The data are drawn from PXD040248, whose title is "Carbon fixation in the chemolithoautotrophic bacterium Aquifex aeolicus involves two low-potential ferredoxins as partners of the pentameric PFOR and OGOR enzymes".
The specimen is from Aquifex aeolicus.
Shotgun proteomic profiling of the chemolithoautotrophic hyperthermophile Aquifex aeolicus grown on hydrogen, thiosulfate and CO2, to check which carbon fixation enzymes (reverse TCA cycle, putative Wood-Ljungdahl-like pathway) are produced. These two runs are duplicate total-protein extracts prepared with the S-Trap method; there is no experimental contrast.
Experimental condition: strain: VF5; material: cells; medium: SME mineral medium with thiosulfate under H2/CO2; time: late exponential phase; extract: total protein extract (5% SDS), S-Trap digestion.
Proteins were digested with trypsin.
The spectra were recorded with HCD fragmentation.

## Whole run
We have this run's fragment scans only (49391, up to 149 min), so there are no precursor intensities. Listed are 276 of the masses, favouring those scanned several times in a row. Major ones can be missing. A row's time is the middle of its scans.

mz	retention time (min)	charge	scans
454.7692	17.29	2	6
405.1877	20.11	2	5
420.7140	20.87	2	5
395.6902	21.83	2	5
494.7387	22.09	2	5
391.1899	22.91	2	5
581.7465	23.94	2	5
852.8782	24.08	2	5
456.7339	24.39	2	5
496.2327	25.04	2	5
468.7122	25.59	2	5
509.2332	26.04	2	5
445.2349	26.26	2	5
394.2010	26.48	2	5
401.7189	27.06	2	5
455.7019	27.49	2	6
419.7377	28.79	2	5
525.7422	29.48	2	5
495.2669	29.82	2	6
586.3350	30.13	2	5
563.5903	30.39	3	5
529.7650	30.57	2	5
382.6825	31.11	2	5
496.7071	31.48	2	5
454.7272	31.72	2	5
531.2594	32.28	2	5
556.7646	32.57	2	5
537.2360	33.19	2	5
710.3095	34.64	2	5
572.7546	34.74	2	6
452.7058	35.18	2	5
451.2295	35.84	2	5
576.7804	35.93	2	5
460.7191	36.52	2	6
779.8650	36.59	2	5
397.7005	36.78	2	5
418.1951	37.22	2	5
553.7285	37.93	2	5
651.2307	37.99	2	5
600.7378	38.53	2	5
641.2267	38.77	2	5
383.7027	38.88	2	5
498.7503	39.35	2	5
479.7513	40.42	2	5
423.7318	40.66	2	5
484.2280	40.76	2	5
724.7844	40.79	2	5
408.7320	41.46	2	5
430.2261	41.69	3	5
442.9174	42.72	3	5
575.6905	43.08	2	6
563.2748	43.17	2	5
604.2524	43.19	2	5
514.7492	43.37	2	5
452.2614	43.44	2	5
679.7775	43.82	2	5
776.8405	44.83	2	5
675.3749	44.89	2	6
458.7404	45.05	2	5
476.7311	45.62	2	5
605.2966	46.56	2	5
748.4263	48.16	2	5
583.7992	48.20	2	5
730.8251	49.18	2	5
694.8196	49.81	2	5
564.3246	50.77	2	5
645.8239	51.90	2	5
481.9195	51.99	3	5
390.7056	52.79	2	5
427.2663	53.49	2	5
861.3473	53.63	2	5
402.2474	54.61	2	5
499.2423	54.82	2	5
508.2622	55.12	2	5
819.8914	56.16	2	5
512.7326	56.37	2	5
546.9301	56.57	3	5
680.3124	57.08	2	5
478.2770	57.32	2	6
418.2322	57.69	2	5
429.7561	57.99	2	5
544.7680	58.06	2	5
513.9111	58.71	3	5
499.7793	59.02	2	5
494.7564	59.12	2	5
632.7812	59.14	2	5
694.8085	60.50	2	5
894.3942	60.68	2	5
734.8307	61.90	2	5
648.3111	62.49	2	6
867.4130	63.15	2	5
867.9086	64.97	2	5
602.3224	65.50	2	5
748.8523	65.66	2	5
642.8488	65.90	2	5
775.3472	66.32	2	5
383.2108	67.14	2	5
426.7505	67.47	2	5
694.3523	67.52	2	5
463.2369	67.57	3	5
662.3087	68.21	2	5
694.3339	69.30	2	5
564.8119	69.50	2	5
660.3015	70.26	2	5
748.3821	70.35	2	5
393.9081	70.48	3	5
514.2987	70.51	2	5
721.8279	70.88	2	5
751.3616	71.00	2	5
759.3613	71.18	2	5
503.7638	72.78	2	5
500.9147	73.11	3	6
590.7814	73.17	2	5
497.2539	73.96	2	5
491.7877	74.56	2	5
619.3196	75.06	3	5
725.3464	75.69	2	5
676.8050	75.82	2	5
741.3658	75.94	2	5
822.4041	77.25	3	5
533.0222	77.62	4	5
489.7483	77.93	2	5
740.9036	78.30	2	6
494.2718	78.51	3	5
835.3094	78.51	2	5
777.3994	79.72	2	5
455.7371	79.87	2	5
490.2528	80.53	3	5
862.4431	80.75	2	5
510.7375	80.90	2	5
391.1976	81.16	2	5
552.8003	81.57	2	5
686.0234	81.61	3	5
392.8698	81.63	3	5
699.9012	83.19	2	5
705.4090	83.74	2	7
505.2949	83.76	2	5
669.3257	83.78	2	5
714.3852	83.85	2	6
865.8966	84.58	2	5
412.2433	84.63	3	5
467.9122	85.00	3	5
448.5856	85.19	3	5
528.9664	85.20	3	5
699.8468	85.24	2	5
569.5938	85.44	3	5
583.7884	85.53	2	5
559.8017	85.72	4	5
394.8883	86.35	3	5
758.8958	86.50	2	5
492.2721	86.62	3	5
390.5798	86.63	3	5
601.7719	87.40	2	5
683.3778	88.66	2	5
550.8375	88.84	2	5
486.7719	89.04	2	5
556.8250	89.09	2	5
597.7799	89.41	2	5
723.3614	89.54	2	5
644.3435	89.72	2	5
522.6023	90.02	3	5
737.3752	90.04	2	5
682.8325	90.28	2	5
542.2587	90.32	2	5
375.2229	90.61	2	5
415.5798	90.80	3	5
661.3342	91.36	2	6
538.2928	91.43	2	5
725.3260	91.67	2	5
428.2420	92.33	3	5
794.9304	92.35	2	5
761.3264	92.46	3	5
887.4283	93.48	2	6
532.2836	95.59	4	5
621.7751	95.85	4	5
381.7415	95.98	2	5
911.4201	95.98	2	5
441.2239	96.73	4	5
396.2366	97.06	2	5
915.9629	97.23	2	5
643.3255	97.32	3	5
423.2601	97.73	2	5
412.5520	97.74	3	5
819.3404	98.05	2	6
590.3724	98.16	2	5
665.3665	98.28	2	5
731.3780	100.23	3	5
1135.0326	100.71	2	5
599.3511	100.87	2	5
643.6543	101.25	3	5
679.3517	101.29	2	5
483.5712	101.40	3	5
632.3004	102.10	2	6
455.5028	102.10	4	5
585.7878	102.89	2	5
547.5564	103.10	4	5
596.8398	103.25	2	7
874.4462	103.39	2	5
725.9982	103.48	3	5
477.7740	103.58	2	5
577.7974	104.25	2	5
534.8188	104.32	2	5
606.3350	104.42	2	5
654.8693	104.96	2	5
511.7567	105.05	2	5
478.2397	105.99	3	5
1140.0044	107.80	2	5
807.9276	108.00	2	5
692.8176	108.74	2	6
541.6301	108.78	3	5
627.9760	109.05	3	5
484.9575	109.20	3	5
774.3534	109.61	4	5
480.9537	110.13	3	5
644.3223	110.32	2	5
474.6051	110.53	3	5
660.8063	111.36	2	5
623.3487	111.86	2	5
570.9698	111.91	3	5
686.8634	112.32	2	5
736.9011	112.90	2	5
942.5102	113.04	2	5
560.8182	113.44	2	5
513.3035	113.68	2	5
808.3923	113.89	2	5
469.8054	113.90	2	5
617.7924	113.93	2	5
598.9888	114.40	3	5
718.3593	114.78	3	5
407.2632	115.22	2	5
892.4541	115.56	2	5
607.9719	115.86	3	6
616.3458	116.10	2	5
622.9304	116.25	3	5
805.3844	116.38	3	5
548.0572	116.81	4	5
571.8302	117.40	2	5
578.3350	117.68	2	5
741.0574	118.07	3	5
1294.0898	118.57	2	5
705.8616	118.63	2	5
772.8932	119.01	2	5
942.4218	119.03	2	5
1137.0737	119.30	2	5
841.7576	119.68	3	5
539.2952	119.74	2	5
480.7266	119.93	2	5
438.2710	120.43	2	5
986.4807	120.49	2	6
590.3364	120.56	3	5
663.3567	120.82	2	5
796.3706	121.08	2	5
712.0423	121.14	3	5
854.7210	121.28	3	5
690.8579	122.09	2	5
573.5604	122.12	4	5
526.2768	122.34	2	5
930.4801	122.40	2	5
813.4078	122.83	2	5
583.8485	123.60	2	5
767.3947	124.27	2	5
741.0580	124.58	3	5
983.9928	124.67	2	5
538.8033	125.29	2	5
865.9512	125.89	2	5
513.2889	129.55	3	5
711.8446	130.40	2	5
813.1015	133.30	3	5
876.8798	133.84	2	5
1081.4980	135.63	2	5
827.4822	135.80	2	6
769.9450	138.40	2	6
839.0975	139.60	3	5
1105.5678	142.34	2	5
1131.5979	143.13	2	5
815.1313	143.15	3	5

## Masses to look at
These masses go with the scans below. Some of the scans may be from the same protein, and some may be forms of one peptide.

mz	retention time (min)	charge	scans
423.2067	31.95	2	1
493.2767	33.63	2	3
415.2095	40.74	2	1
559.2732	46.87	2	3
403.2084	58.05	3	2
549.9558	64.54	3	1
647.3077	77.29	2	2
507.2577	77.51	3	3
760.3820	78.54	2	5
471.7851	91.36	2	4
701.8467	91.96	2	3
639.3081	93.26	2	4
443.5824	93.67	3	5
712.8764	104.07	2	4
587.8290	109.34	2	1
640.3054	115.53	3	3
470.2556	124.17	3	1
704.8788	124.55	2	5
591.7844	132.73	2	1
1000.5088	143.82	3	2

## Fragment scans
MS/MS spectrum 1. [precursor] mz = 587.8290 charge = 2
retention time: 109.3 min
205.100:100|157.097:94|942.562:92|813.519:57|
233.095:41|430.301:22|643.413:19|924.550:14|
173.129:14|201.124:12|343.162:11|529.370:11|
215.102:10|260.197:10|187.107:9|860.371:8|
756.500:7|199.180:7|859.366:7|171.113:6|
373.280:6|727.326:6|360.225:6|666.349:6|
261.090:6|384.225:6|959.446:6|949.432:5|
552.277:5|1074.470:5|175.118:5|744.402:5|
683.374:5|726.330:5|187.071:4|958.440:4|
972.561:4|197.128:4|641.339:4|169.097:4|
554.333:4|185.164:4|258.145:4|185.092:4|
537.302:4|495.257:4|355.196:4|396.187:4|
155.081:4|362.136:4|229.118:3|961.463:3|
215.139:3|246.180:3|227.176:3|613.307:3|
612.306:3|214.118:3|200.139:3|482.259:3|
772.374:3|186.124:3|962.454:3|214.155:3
Best hit: TMEGLNVGLIK (confidence 99%)
Fragment annotation:
157.097 int. VG
171.113 int. GL
186.124 int. NV-CO
187.071 int. EG
199.180 int. LI-CO
205.100 a2
214.118 int. NV
227.176 int. LI
233.095 b2
260.197 y2
261.090 int. ME
362.136 b3
373.280 y3
384.225 int. GLNV
430.301 y4
529.370 y5
537.302 y10²⁺
643.413 y6
756.500 y7
813.519 y8
924.550 y9-H2O
942.562 y9

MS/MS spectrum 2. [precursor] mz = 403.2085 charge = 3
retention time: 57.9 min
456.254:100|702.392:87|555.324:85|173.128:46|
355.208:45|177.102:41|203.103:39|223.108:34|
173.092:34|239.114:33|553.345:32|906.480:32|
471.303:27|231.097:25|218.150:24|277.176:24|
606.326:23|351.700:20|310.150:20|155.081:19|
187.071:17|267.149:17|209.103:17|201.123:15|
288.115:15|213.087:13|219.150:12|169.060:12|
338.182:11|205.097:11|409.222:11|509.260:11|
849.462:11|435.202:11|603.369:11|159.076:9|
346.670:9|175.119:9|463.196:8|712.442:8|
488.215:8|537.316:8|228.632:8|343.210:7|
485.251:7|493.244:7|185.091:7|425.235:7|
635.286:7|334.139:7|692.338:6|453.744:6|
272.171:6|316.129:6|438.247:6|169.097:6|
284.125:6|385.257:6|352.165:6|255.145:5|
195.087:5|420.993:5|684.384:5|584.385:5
Best hit: ATEGFFVTHAK (confidence 99%)
Fragment annotation:
155.081 b2-H2O
159.076 int. EG-CO
169.060 int. EG-H2O
173.092 b2
177.102 int. GF-CO
187.071 int. EG
201.123 y2-NH3
203.103 int. TE-CO
205.097 int. GF
209.103 int. HA
213.087 int. TE-H2O
218.150 y2
228.632 y4²⁺
231.097 int. TE
239.114 int. TH
284.125 b3-H2O
310.150 int. THA
316.129 int. EGF-H2O
334.139 int. EGF
338.182 y3-NH3
351.700 y6²⁺
352.165 int. GFF
355.208 y3
409.222 int. VTHA
425.235 y7²⁺
438.247 y4-H2O
453.744 y8²⁺
456.254 y4
485.251 int. FVTH
488.215 b5-H2O
509.260 y9-H2O²⁺
537.316 y5-H2O
555.324 y5
635.286 b6-H2O
684.384 y6-H2O
702.392 y6
849.462 y7
906.480 y8

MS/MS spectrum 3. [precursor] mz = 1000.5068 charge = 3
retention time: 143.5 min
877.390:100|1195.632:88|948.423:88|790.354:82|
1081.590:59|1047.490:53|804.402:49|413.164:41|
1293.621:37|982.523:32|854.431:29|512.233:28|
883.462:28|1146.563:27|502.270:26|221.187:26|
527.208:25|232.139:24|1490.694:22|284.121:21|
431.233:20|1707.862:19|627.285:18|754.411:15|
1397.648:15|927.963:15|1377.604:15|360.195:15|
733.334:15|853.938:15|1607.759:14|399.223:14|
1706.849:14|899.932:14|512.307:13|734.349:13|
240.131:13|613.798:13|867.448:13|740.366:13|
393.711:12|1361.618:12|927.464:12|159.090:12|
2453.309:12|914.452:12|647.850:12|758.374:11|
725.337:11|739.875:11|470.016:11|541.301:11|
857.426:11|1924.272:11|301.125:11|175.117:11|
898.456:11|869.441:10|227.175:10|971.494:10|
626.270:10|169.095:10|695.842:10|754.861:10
Best hit: HYLGGLIEVVNPDAEVFVVASGC(+57.02)AAAQGR (confidence 99%)
Fragment annotation:
175.117 y1
227.175 int. LI
232.139 y2
284.121 int. PDA
301.125 b2
360.195 y3
413.164 int. PDAE
431.233 y4
502.270 y5
512.233 int. PDAEV
541.301 b10²⁺
695.842 b13-NH3²⁺
733.334 y7
739.875 b14²⁺
754.411 b7
790.354 y8
804.402 b15²⁺
853.938 b16²⁺
877.390 y9
883.462 b8
927.464 b17²⁺
927.963 b17²⁺ isotope
948.423 y10
982.523 b9
1047.490 y11
1081.590 b10
1146.563 y12
1195.632 b11
1293.621 y13
1706.849 b16
1707.862 b16 isotope

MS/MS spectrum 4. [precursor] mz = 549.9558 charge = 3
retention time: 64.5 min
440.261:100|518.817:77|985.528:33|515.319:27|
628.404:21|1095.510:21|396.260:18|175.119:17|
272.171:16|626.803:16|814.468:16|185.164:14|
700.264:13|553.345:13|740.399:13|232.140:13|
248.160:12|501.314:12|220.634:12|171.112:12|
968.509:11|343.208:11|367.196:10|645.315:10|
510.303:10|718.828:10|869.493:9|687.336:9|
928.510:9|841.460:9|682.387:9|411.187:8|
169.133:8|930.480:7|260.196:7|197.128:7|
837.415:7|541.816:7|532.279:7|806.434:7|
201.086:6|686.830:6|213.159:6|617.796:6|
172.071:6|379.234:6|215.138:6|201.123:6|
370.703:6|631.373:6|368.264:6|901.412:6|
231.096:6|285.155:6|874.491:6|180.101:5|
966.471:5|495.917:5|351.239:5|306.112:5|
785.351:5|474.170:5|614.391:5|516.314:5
Best hit: KAPVPPTDC(+57.02)EIPPAR (confidence 99%)
Fragment annotation:
175.119 y1
220.634 y4²⁺
343.208 y3
368.264 a4
379.234 b4-NH3
396.260 b4
411.187 int. PPTD
440.261 y4
553.345 y5
617.796 y11-H2O²⁺
626.803 y11²⁺
682.387 y6
700.264 int. PPTDC(+57.02)E
806.434 b8
966.471 b9
1095.510 b10

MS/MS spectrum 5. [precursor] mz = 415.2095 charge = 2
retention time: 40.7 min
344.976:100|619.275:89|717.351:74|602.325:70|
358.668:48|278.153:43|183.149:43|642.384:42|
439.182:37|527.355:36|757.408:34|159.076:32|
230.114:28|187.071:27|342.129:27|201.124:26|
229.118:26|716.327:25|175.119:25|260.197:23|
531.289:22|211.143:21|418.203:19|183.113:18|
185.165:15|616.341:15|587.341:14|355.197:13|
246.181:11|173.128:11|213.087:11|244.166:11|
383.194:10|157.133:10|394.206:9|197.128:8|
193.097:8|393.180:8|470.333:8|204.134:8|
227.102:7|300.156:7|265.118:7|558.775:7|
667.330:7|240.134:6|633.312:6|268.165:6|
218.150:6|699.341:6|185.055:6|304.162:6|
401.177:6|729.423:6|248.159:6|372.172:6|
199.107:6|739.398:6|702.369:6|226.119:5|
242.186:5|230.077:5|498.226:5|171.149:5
Best hit: LPPEDMK (confidence 85%)
Fragment annotation:
183.149 a2
211.143 b2
278.153 y2
342.129 int. PED
358.668 y6²⁺
393.180 y3
439.182 int. PPED
619.275 y5
716.327 y6

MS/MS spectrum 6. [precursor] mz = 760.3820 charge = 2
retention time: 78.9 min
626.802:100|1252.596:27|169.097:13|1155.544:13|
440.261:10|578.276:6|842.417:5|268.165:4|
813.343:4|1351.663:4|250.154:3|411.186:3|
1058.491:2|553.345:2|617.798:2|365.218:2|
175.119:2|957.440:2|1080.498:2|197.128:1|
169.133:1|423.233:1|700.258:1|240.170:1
Compared with scan 4, this peptide measures about 128.10 Da lighter. The peaks in common include that scan's y1, y4, y5 and y11²⁺. Moved by the same mass: scan 4's b4 to 268.165 (b3 here).
Best hit: APVPPTDC(+57.02)EIPPAR (confidence 99%)
Fragment annotation:
169.097 b2
169.133 int. PV-CO
175.119 y1
197.128 int. PV
240.170 a3
250.154 b3-H2O
268.165 b3
365.218 b4
411.186 int. PPTD
423.233 y4-NH3
440.261 y4
553.345 y5
578.276 y10²⁺
617.798 y11-H2O²⁺
626.802 y11²⁺
700.258 int. PPTDC(+57.02)E
842.417 y7
957.440 y8
1058.491 y9
1080.498 b10
1155.544 y10
1252.596 y11
1351.663 y12

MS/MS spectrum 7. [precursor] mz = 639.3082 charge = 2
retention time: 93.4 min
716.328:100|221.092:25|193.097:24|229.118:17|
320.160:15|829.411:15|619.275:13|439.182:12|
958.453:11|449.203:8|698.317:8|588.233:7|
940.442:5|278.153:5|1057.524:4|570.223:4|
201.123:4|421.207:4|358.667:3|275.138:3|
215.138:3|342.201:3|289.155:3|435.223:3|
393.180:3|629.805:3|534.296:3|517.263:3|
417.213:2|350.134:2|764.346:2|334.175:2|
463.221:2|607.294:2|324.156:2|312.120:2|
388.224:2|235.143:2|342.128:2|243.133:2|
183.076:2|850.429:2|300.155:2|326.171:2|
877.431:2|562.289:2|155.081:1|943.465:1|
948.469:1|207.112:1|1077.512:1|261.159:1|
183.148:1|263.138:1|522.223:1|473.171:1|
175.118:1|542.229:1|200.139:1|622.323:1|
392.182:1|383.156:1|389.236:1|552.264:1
Against scan 5, the neutral mass is about 448.20 Da heavier. Recurring here: that scan's y2, y3, y5, y6 and y6²⁺.
Best hit: GYVELPPEDMK (confidence 99%)
Fragment annotation:
193.097 a2
201.123 int. VE-CO
215.138 int. EL-CO
221.092 b2
229.118 int. VE
235.143 int. YV-CO
243.133 int. EL
263.138 int. YV
278.153 y2
320.160 b3
324.156 int. PPE
342.128 int. PED
342.201 int. VEL
358.667 y6²⁺
392.182 int. YVE
393.180 y3
421.207 a4
439.182 int. PPED
449.203 b4
473.171 int. PEDM
522.223 y4
562.289 b5
570.223 int. PPEDM
619.275 y5
698.317 y6-H2O
716.328 y6
829.411 y7
940.442 y8-H2O
958.453 y8
1057.524 y9

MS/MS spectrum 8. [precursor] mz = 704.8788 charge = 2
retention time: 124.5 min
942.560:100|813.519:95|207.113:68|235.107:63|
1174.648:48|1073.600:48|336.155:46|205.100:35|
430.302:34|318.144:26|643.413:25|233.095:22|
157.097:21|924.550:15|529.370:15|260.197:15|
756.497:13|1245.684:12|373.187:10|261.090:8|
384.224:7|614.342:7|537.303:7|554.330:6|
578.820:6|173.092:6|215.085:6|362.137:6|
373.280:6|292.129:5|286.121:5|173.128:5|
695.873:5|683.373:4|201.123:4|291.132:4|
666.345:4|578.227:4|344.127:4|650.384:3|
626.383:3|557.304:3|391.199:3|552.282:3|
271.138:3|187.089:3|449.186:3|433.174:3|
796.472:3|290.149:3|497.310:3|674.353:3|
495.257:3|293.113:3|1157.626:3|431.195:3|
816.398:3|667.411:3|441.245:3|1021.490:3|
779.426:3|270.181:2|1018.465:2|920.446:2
Compared with scan 1, the neutral mass is about 234.10 Da heavier. Shared peaks include that scan's y3, y4, y5, y6, y7, y8, y9 and y10²⁺.
Best hit: YATMEGLNVGLIK (confidence 99%)
Fragment annotation:
157.097 int. VG
173.092 int. AT
205.100 int. TM-CO
207.113 a2
215.085 int. TM-H2O
233.095 int. TM
235.107 b2
260.197 y2
261.090 int. ME
270.181 int. VGL
271.138 int. NVG
318.144 b3-H2O
336.155 b3
344.127 int. TME-H2O
362.137 int. TME
373.280 y3
384.224 int. GLNV
430.302 y4
431.195 int. MEGL
433.174 int. ATME
449.186 b4-H2O
529.370 y5
537.303 y10²⁺
578.227 b5-H2O
578.820 y11-H2O²⁺
614.342 y12-H2O²⁺
626.383 y6-NH3
643.413 y6
695.873 precursor-H2O²⁺
756.497 y7
813.519 y8
924.550 y9-H2O
942.560 y9
1018.465 b10-H2O
1073.600 y10
1157.626 y11-NH3
1174.648 y11
1245.684 y12

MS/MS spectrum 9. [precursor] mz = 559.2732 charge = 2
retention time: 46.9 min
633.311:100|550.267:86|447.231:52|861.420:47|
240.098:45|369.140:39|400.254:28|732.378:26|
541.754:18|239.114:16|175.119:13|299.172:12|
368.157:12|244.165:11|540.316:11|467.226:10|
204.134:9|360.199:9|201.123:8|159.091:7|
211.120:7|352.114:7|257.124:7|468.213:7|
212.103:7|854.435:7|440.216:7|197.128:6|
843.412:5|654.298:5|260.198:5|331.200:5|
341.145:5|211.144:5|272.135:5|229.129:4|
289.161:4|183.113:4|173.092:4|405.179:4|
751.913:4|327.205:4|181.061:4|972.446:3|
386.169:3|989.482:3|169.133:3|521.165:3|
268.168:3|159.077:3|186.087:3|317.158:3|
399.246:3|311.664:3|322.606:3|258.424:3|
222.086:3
Best hit: QQEVWSANR (confidence 99%)
Fragment annotation:
159.077 int. SA
159.091 immonium W
175.119 y1
186.087 int. AN
229.129 a2
239.114 b2-H2O
240.098 b2-NH3
257.124 b2
272.135 y2-NH3
289.161 y2
317.158 y5²⁺
360.199 y3
368.157 b3-H2O
369.140 b3-NH3
386.169 b3
447.231 y4
467.226 b4-H2O
468.213 b4-NH3
550.267 precursor-H2O²⁺
633.311 y5
732.378 y6
843.412 y7-H2O
861.420 y7
972.446 y8-NH3
989.482 y8

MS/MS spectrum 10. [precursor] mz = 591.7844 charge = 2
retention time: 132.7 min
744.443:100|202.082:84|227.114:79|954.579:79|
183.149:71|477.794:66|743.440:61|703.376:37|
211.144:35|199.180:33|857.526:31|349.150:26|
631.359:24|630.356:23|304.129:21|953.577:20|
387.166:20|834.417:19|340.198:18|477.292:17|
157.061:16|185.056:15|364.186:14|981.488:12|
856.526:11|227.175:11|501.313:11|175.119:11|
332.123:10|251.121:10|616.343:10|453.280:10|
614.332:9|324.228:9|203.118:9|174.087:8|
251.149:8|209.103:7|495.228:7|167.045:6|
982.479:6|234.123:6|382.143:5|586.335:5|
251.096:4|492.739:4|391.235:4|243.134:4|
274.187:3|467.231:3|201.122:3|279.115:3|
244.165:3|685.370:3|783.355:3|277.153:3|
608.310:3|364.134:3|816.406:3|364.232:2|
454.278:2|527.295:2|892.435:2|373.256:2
Best hit: SNFMSYLIHA (confidence 99%)
Fragment annotation:
174.087 a2
185.056 b2-NH3
202.082 b2
209.103 y2-H2O
227.114 y2
332.123 b3-NH3
340.198 y3
349.150 b3
364.134 int. MSY-H2O
364.186 int. SYL
364.232 int. LIH
382.143 int. MSY
453.280 y4
495.228 int. MSYL
527.295 int. YLIH
616.343 y5
685.370 y6-H2O
703.376 y6
816.406 y7-H2O
834.417 y7
981.488 y8

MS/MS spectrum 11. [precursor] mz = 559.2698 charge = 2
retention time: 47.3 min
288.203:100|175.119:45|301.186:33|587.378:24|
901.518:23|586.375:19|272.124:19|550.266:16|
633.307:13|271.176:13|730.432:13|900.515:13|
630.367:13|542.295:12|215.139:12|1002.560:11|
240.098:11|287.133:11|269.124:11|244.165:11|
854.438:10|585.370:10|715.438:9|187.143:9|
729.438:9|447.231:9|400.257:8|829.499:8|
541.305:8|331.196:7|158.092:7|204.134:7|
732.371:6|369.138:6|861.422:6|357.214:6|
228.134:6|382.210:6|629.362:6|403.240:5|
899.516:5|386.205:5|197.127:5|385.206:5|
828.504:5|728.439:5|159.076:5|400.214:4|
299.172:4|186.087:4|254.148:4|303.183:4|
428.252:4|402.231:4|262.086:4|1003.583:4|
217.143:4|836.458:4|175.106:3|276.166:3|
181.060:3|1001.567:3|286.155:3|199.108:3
Same precursor as scan 9 and at about the same time. The peaks in common include that scan's y1, y4, y5, y6 and y7.
Best hit: QQEVWSANR (confidence 90%)
Fragment annotation:
158.092 y1-NH3
175.119 y1
240.098 b2-NH3
369.138 b3-NH3
447.231 y4
550.266 precursor-H2O²⁺
633.307 y5
732.371 y6
861.422 y7

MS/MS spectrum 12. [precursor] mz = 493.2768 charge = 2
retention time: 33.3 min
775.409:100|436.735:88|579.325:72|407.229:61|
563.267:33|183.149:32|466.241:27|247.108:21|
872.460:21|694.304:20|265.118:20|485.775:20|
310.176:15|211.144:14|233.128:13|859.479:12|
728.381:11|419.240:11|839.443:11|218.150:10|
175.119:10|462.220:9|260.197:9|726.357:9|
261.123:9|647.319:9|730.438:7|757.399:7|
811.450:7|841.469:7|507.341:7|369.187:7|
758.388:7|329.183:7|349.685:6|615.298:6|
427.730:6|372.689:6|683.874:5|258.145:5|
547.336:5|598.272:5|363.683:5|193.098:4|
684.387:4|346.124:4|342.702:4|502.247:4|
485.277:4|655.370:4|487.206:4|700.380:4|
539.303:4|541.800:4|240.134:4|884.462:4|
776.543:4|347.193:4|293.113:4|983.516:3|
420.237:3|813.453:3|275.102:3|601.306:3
Best hit: LPPRDPYK (confidence 98%)
Fragment annotation:
183.149 a2
211.144 b2
233.128 int. PY-CO
261.123 int. PY
310.176 y2
369.187 int. PRD
407.229 y3
427.730 y7-H2O²⁺
436.735 y7²⁺
466.241 int. PPRD
579.325 b5
726.357 int. PPRDPY
757.399 y6-H2O
758.388 y6-NH3
775.409 y6
811.450 a7
839.443 b7
872.460 y7

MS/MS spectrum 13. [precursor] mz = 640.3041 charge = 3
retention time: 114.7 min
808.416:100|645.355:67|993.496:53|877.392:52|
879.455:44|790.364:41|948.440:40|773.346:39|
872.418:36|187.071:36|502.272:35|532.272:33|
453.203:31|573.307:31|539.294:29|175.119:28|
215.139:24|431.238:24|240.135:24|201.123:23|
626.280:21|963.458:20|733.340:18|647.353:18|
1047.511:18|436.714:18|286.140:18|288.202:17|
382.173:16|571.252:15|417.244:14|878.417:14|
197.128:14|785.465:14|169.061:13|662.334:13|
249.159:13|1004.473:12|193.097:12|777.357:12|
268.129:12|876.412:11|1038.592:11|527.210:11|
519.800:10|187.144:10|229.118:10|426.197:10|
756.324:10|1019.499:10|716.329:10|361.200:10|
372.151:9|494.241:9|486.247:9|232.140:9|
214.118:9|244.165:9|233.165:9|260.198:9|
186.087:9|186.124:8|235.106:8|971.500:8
Relative to scan 3, this peptide measures about 1080.61 Da lighter. Recurring here: that scan's y2, y4, y5, y7, y8, y9, y10 and y11.
Best hit: NPDAEVFVVASGC(+57.02)AAAQGR (confidence 90%)
Fragment annotation:
175.119 y1
214.118 int. AAA
232.140 y2
431.238 y4
502.272 y5
527.210 b5
573.307 y6
626.280 b6
733.340 y7
756.324 b7-NH3
773.346 b7
790.364 y8
872.418 b8
877.392 y9
948.440 y10
971.500 b9
1047.511 y11

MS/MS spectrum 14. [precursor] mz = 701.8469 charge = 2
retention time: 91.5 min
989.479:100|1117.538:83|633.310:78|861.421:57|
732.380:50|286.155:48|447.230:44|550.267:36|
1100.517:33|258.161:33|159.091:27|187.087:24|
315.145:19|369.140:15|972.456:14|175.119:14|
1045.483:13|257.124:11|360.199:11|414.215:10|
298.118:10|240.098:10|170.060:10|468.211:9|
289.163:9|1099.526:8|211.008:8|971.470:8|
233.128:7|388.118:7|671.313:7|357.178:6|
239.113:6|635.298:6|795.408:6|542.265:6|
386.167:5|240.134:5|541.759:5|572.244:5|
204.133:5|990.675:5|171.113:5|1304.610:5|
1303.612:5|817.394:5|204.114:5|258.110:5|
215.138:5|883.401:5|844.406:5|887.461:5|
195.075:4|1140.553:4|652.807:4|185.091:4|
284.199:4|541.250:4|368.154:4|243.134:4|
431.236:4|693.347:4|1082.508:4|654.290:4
Relative to scan 9, this peptide measures about 285.15 Da heavier. Recurring here: scan 9's y1, y2, y3, y4, y5, y6, y7 and y8. Shifted by that mass: scan 9's b3 to 671.313 (b5 here).
Best hit: VWQQEVWSANR (confidence 99%)
Fragment annotation:
159.091 immonium W
175.119 y1
240.098 int. QE-H2O
257.124 int. QQ
258.110 int. QE
258.161 a2
286.155 b2
289.163 y2
315.145 int. WQ
357.178 int. QEV
360.199 y3
368.154 int. QQE-H2O
386.167 int. QQE
414.215 b3
447.230 y4
550.267 y9-H2O²⁺
572.244 int. WQQE
633.310 y5
654.290 b5-NH3
671.313 b5
732.380 y6
861.421 y7
971.470 y8-H2O
972.456 y8-NH3
989.479 y8
1099.526 y9-H2O
1100.517 y9-NH3
1117.538 y9
1303.612 y10
1304.610 y10 isotope

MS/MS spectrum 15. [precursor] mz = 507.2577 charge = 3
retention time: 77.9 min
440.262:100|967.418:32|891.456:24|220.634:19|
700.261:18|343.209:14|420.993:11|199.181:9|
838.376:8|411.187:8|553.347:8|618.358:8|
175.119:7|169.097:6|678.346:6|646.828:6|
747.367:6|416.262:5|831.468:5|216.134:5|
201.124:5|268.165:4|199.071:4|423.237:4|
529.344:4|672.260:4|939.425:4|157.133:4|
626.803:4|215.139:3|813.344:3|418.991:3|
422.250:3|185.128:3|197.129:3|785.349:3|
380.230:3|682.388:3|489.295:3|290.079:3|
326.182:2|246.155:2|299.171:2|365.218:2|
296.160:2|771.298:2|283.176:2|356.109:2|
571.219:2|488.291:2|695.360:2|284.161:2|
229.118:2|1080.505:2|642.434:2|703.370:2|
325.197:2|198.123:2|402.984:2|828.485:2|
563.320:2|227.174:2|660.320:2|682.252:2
The same neutral mass as scan 6, in a different charge state. Shared peaks include that scan's b2, b3, b4, b10, y1, y4, y5 and y11²⁺.
Best hit: APVPPTDC(+57.02)EIPPAR (confidence 99%)
Fragment annotation:
169.097 b2
175.119 y1
197.129 int. PV
220.634 y4²⁺
246.155 y2
268.165 b3
290.079 int. C(+57.02)E
296.160 int. PPT
325.197 y3-H2O
326.182 y3-NH3
343.209 y3
365.218 b4
411.187 int. PPTD
422.250 y4-H2O
423.237 y4-NH3
440.262 y4
553.347 y5
563.320 b6
571.219 int. PPTDC(+57.02)
626.803 y11²⁺
678.346 b7
682.388 y6
700.261 int. PPTDC(+57.02)E
838.376 b8
939.425 a9
967.418 b9
1080.505 b10

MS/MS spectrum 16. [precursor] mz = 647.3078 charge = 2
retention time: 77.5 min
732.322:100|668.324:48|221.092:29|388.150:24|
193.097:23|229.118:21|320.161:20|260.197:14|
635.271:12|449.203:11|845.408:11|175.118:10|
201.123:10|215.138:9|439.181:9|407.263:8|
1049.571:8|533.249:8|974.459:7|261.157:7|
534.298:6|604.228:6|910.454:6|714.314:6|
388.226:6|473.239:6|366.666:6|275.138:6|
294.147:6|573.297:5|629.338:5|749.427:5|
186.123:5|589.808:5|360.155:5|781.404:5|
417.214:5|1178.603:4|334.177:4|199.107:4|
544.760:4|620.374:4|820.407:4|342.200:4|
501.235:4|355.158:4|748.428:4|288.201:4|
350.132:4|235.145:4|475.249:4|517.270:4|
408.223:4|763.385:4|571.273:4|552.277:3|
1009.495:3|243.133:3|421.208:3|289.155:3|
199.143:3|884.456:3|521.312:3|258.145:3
Compared with scan 7, this peptide measures about 16.00 Da heavier. Recurring here: scan 7's b2, b3 and b4. Shifted by that mass, divided by the ion's charge: that scan's y2 to 294.147, y5 to 635.271, y6 to 732.322, y6²⁺ to 366.666, y7 to 845.408.
Best hit: GYVELPPEDM(+15.99)K (confidence 99%)
Fragment annotation:
193.097 a2
221.092 b2
294.147 y2
320.161 b3
342.200 int. VEL
366.666 y6²⁺
421.208 a4
439.181 int. PPED
449.203 b4
571.273 y5-CH4SO
635.271 y5
668.324 y6-CH4SO
714.314 y6-H2O
732.322 y6
845.408 y7
910.454 y8-CH4SO
974.459 y8

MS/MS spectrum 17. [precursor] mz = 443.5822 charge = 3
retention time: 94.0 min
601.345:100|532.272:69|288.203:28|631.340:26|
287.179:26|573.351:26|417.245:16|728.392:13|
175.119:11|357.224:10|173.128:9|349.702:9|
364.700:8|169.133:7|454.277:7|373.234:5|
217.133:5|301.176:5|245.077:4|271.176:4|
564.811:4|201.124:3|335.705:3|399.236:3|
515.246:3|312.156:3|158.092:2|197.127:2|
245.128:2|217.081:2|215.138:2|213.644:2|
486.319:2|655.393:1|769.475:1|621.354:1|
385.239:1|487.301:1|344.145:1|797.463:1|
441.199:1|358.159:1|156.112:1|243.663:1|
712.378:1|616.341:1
Best hit: SLRPFPVDEIR (confidence 99%)
Fragment annotation:
158.092 y1-NH3
169.133 int. PV-CO
173.128 a2
175.119 y1
197.127 int. PV
201.124 b2
217.081 int. DE-CO
217.133 int. PF-CO
245.077 int. DE
245.128 int. PF
271.176 y2-NH3
288.203 y2
301.176 b5²⁺
312.156 int. PVD
344.145 int. VDE
349.702 b6²⁺
357.224 b3
358.159 int. DEI
364.700 y6²⁺
399.236 b7²⁺
417.245 y3
441.199 int. PVDE
454.277 b4
515.246 y4-NH3
532.272 y4
564.811 y9²⁺
573.351 a5
601.345 b5
621.354 y10²⁺
631.340 y5
728.392 y6
769.475 a7
797.463 b7

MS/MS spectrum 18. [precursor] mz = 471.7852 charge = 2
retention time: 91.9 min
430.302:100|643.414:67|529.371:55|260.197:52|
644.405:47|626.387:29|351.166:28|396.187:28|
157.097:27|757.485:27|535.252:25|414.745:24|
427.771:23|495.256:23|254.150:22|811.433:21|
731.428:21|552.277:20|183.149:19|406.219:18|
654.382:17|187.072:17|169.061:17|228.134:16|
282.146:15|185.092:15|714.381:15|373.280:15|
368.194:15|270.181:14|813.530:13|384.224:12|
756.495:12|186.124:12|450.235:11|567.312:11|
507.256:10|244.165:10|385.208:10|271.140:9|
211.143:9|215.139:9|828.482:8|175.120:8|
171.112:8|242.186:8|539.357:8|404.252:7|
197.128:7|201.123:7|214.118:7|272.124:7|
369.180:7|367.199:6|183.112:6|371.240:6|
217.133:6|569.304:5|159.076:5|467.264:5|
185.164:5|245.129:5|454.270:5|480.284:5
Relative to scan 1, the neutral mass is about 232.09 Da lighter. Recurring here: scan 1's y2, y3, y4, y5, y6 and y7.
Best hit: EGLNVGLIK (confidence 99%)
Fragment annotation:
157.097 int. VG
159.076 a2
169.061 b2-H2O
171.112 int. GL
186.124 int. NV-CO
187.072 b2
214.118 int. NV
228.134 int. LN
242.186 y2-H2O
260.197 y2
270.181 int. VGL
271.140 int. NVG
282.146 b3-H2O
373.280 y3
384.224 int. GLNV
396.187 b4-H2O
430.302 y4
495.256 b5-H2O
529.371 y5
552.277 b6-H2O
626.387 y6-NH3
643.414 y6
756.495 y7

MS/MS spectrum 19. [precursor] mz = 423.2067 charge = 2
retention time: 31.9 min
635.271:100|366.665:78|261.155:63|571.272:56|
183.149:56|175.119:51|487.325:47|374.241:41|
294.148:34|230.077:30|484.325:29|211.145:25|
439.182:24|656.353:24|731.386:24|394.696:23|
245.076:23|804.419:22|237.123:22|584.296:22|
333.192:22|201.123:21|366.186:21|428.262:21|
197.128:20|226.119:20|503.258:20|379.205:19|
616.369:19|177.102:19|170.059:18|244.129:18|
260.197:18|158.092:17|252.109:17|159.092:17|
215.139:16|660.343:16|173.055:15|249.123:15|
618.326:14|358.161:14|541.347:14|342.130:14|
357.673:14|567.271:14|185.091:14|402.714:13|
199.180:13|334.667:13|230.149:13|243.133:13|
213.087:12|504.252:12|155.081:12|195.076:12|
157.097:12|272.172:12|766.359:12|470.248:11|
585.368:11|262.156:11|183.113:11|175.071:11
Against scan 5, the neutral mass is about 15.99 Da heavier. The peaks in common include scan 5's b2. Moved by the same mass, divided by the ion's charge: that scan's y2 to 294.148, y5 to 635.271, y6²⁺ to 366.665.
Best hit: LPPEDM(+15.99)K (confidence 90%)
Fragment annotation:
183.149 a2
211.145 b2
230.149 y2-CH4SO
294.148 y2
334.667 y6-CH4SO²⁺
366.665 y6²⁺
571.272 y5-CH4SO
635.271 y5

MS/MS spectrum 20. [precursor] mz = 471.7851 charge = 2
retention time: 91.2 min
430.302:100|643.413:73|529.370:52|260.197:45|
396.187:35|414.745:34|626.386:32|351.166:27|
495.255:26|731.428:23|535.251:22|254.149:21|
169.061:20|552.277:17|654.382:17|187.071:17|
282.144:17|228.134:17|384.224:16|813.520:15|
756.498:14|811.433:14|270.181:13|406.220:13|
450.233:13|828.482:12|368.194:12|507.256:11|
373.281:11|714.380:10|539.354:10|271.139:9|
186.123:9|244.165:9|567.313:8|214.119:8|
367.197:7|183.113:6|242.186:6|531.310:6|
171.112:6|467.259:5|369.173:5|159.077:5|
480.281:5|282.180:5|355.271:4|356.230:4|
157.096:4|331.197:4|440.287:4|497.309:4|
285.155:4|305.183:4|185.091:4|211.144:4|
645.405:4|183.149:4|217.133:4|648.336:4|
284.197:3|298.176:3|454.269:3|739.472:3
Same precursor as scan 18. Shared peaks include scan 18's b2, y2, y3, y4, y5, y6 and y7.
Best hit: EGLNVGLIK (confidence 99%)
Fragment annotation:
157.096 int. VG
159.077 a2
169.061 b2-H2O
171.112 int. GL
186.123 int. NV-CO
187.071 b2
214.119 int. NV
228.134 int. LN
242.186 y2-H2O
260.197 y2
270.181 int. VGL
271.139 int. NVG
282.144 b3-H2O
284.197 int. GLI
285.155 int. GLN
355.271 y3-H2O
373.281 y3
384.224 int. GLNV
396.187 b4-H2O
430.302 y4
495.255 b5-H2O
529.370 y5
552.277 b6-H2O
626.386 y6-NH3
643.413 y6
739.472 y7-NH3
756.498 y7
813.520 y8

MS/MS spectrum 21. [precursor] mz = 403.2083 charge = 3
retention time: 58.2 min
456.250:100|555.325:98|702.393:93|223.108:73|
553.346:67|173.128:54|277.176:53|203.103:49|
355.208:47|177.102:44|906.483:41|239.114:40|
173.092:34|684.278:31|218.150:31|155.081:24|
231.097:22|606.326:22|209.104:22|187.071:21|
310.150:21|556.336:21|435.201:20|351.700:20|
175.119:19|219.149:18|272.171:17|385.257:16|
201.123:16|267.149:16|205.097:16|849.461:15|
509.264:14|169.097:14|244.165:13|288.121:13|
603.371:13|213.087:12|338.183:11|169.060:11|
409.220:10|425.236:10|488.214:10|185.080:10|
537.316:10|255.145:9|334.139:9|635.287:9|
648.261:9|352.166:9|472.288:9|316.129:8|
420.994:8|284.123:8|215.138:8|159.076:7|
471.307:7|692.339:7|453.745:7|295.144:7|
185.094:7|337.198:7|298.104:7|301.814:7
The same precursor as scan 2 and at about the same time. The peaks in common include scan 2's y3, y5, y6, y6²⁺, y7, y7²⁺, y8 and y8²⁺.
Best hit: ATEGFFVTHAK (confidence 99%)
Fragment annotation:
155.081 b2-H2O
159.076 int. EG-CO
169.060 int. EG-H2O
173.092 b2
177.102 int. GF-CO
187.071 int. EG
201.123 y2-NH3
203.103 int. TE-CO
205.097 int. GF
209.104 int. HA
213.087 int. TE-H2O
218.150 y2
231.097 int. TE
239.114 int. TH
267.149 int. FF-CO
284.123 b3-H2O
288.121 int. TEG
295.144 int. FF
310.150 int. THA
316.129 int. EGF-H2O
334.139 int. EGF
337.198 y3-H2O
338.183 y3-NH3
351.700 y6²⁺
352.166 int. GFF
355.208 y3
409.220 int. VTHA
425.236 y7²⁺
453.745 y8²⁺
488.214 b5-H2O
509.264 y9-H2O²⁺
537.316 y5-H2O
555.325 y5
635.287 b6-H2O
702.393 y6
849.461 y7
906.483 y8

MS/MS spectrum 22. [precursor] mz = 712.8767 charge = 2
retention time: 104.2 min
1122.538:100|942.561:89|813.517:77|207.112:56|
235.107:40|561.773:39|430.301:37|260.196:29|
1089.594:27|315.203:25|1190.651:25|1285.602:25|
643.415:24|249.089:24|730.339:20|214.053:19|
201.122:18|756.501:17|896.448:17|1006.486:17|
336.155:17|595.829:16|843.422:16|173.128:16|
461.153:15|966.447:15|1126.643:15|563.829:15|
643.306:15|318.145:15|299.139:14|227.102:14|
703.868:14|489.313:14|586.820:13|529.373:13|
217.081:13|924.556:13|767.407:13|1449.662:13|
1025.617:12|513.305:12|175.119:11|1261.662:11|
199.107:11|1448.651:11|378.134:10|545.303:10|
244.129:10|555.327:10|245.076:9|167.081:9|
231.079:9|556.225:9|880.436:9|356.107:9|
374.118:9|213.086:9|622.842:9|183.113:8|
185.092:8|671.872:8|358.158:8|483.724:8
Compared with scan 8, the neutral mass is about 16.00 Da heavier. Shared peaks include scan 8's b3, y2, y4, y5, y6, y7, y8 and y9. Moved by the same mass, divided by the ion's charge: that scan's y10 to 1089.594, y10²⁺ to 545.303, y11 to 1190.651, y12 to 1261.662.
Best hit: YATM(+15.99)EGLNVGLIK (confidence 99%)
Fragment annotation:
207.112 a2
231.079 int. TM(+15.99)-H2O
235.107 b2
249.089 int. TM(+15.99)
260.196 y2
318.145 b3-H2O
336.155 b3
378.134 int. TM(+15.99)E
430.301 y4
513.305 y10-CH4SO²⁺
529.373 y5
545.303 y10²⁺
563.829 y11-CH4SO²⁺
586.820 y11-H2O²⁺
595.829 y11²⁺
643.415 y6
703.868 precursor-H2O²⁺
756.501 y7
813.517 y8
924.556 y9-H2O
942.561 y9
1089.594 y10
1126.643 y11-CH4SO
1190.651 y11
1261.662 y12

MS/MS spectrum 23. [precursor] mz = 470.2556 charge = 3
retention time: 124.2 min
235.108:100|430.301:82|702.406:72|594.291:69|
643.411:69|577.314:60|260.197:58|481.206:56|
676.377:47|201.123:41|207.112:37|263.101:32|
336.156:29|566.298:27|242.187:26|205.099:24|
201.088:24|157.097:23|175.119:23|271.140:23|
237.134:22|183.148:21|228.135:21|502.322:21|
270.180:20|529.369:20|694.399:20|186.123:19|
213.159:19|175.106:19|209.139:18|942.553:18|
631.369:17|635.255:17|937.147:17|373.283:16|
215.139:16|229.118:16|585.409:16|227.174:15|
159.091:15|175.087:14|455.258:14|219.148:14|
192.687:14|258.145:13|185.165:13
Same neutral mass as scan 8, at another charge and at about the same time. The peaks in common include scan 8's b2, b3, y2, y3, y4, y5, y6 and y9.
Best hit: YATMEGLNVGLIK (confidence 99%)
Fragment annotation:
207.112 a2
235.108 b2
242.187 y2-H2O
260.197 y2
270.180 int. VGL
271.140 int. NVG
336.156 b3
373.283 y3
430.301 y4
529.369 y5
635.255 b6-H2O
643.411 y6
942.553 y9

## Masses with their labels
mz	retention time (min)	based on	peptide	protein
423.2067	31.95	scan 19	LPPEDM(+15.99)K	forA2
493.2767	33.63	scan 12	LPPRDPYK	forA2
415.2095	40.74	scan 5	LPPEDMK	forA2
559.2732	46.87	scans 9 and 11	QQEVWSANR	forA2
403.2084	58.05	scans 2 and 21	ATEGFFVTHAK	forA2
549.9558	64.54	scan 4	KAPVPPTDC(+57.02)EIPPAR	forA2
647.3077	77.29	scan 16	GYVELPPEDM(+15.99)K	forA2
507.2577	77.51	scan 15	APVPPTDC(+57.02)EIPPAR	forA2
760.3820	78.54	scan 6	APVPPTDC(+57.02)EIPPAR	forA2
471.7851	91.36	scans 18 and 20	EGLNVGLIK	forA2
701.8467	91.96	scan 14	VWQQEVWSANR	forA2
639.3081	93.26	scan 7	GYVELPPEDMK	forA2
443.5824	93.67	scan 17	SLRPFPVDEIR	forA2
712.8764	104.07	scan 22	YATM(+15.99)EGLNVGLIK	forA2
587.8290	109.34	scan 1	TMEGLNVGLIK	forA2
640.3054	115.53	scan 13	NPDAEVFVVASGC(+57.02)AAAQGR	forA2
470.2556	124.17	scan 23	YATMEGLNVGLIK	forA2
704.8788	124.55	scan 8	YATMEGLNVGLIK	forA2
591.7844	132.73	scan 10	SNFMSYLIHA	forA2
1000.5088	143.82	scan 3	HYLGGLIEVVNPDAEVFVVASGC(+57.02)AAAQGR	forA2

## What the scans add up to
- Scans 1, 2, 3, 4, 5, 6, 7, 8, 9, 10, 11, 12, 13, 14, 15, 16, 17, 18, 19, 20, 21, 22 and 23: 15 peptides of Ferredoxin oxidoreductase alpha subunit (forA2, O67229). These scans cover residues 181-224, 234-254, 262-290, 295-307 and 310-320 of its 389 residues.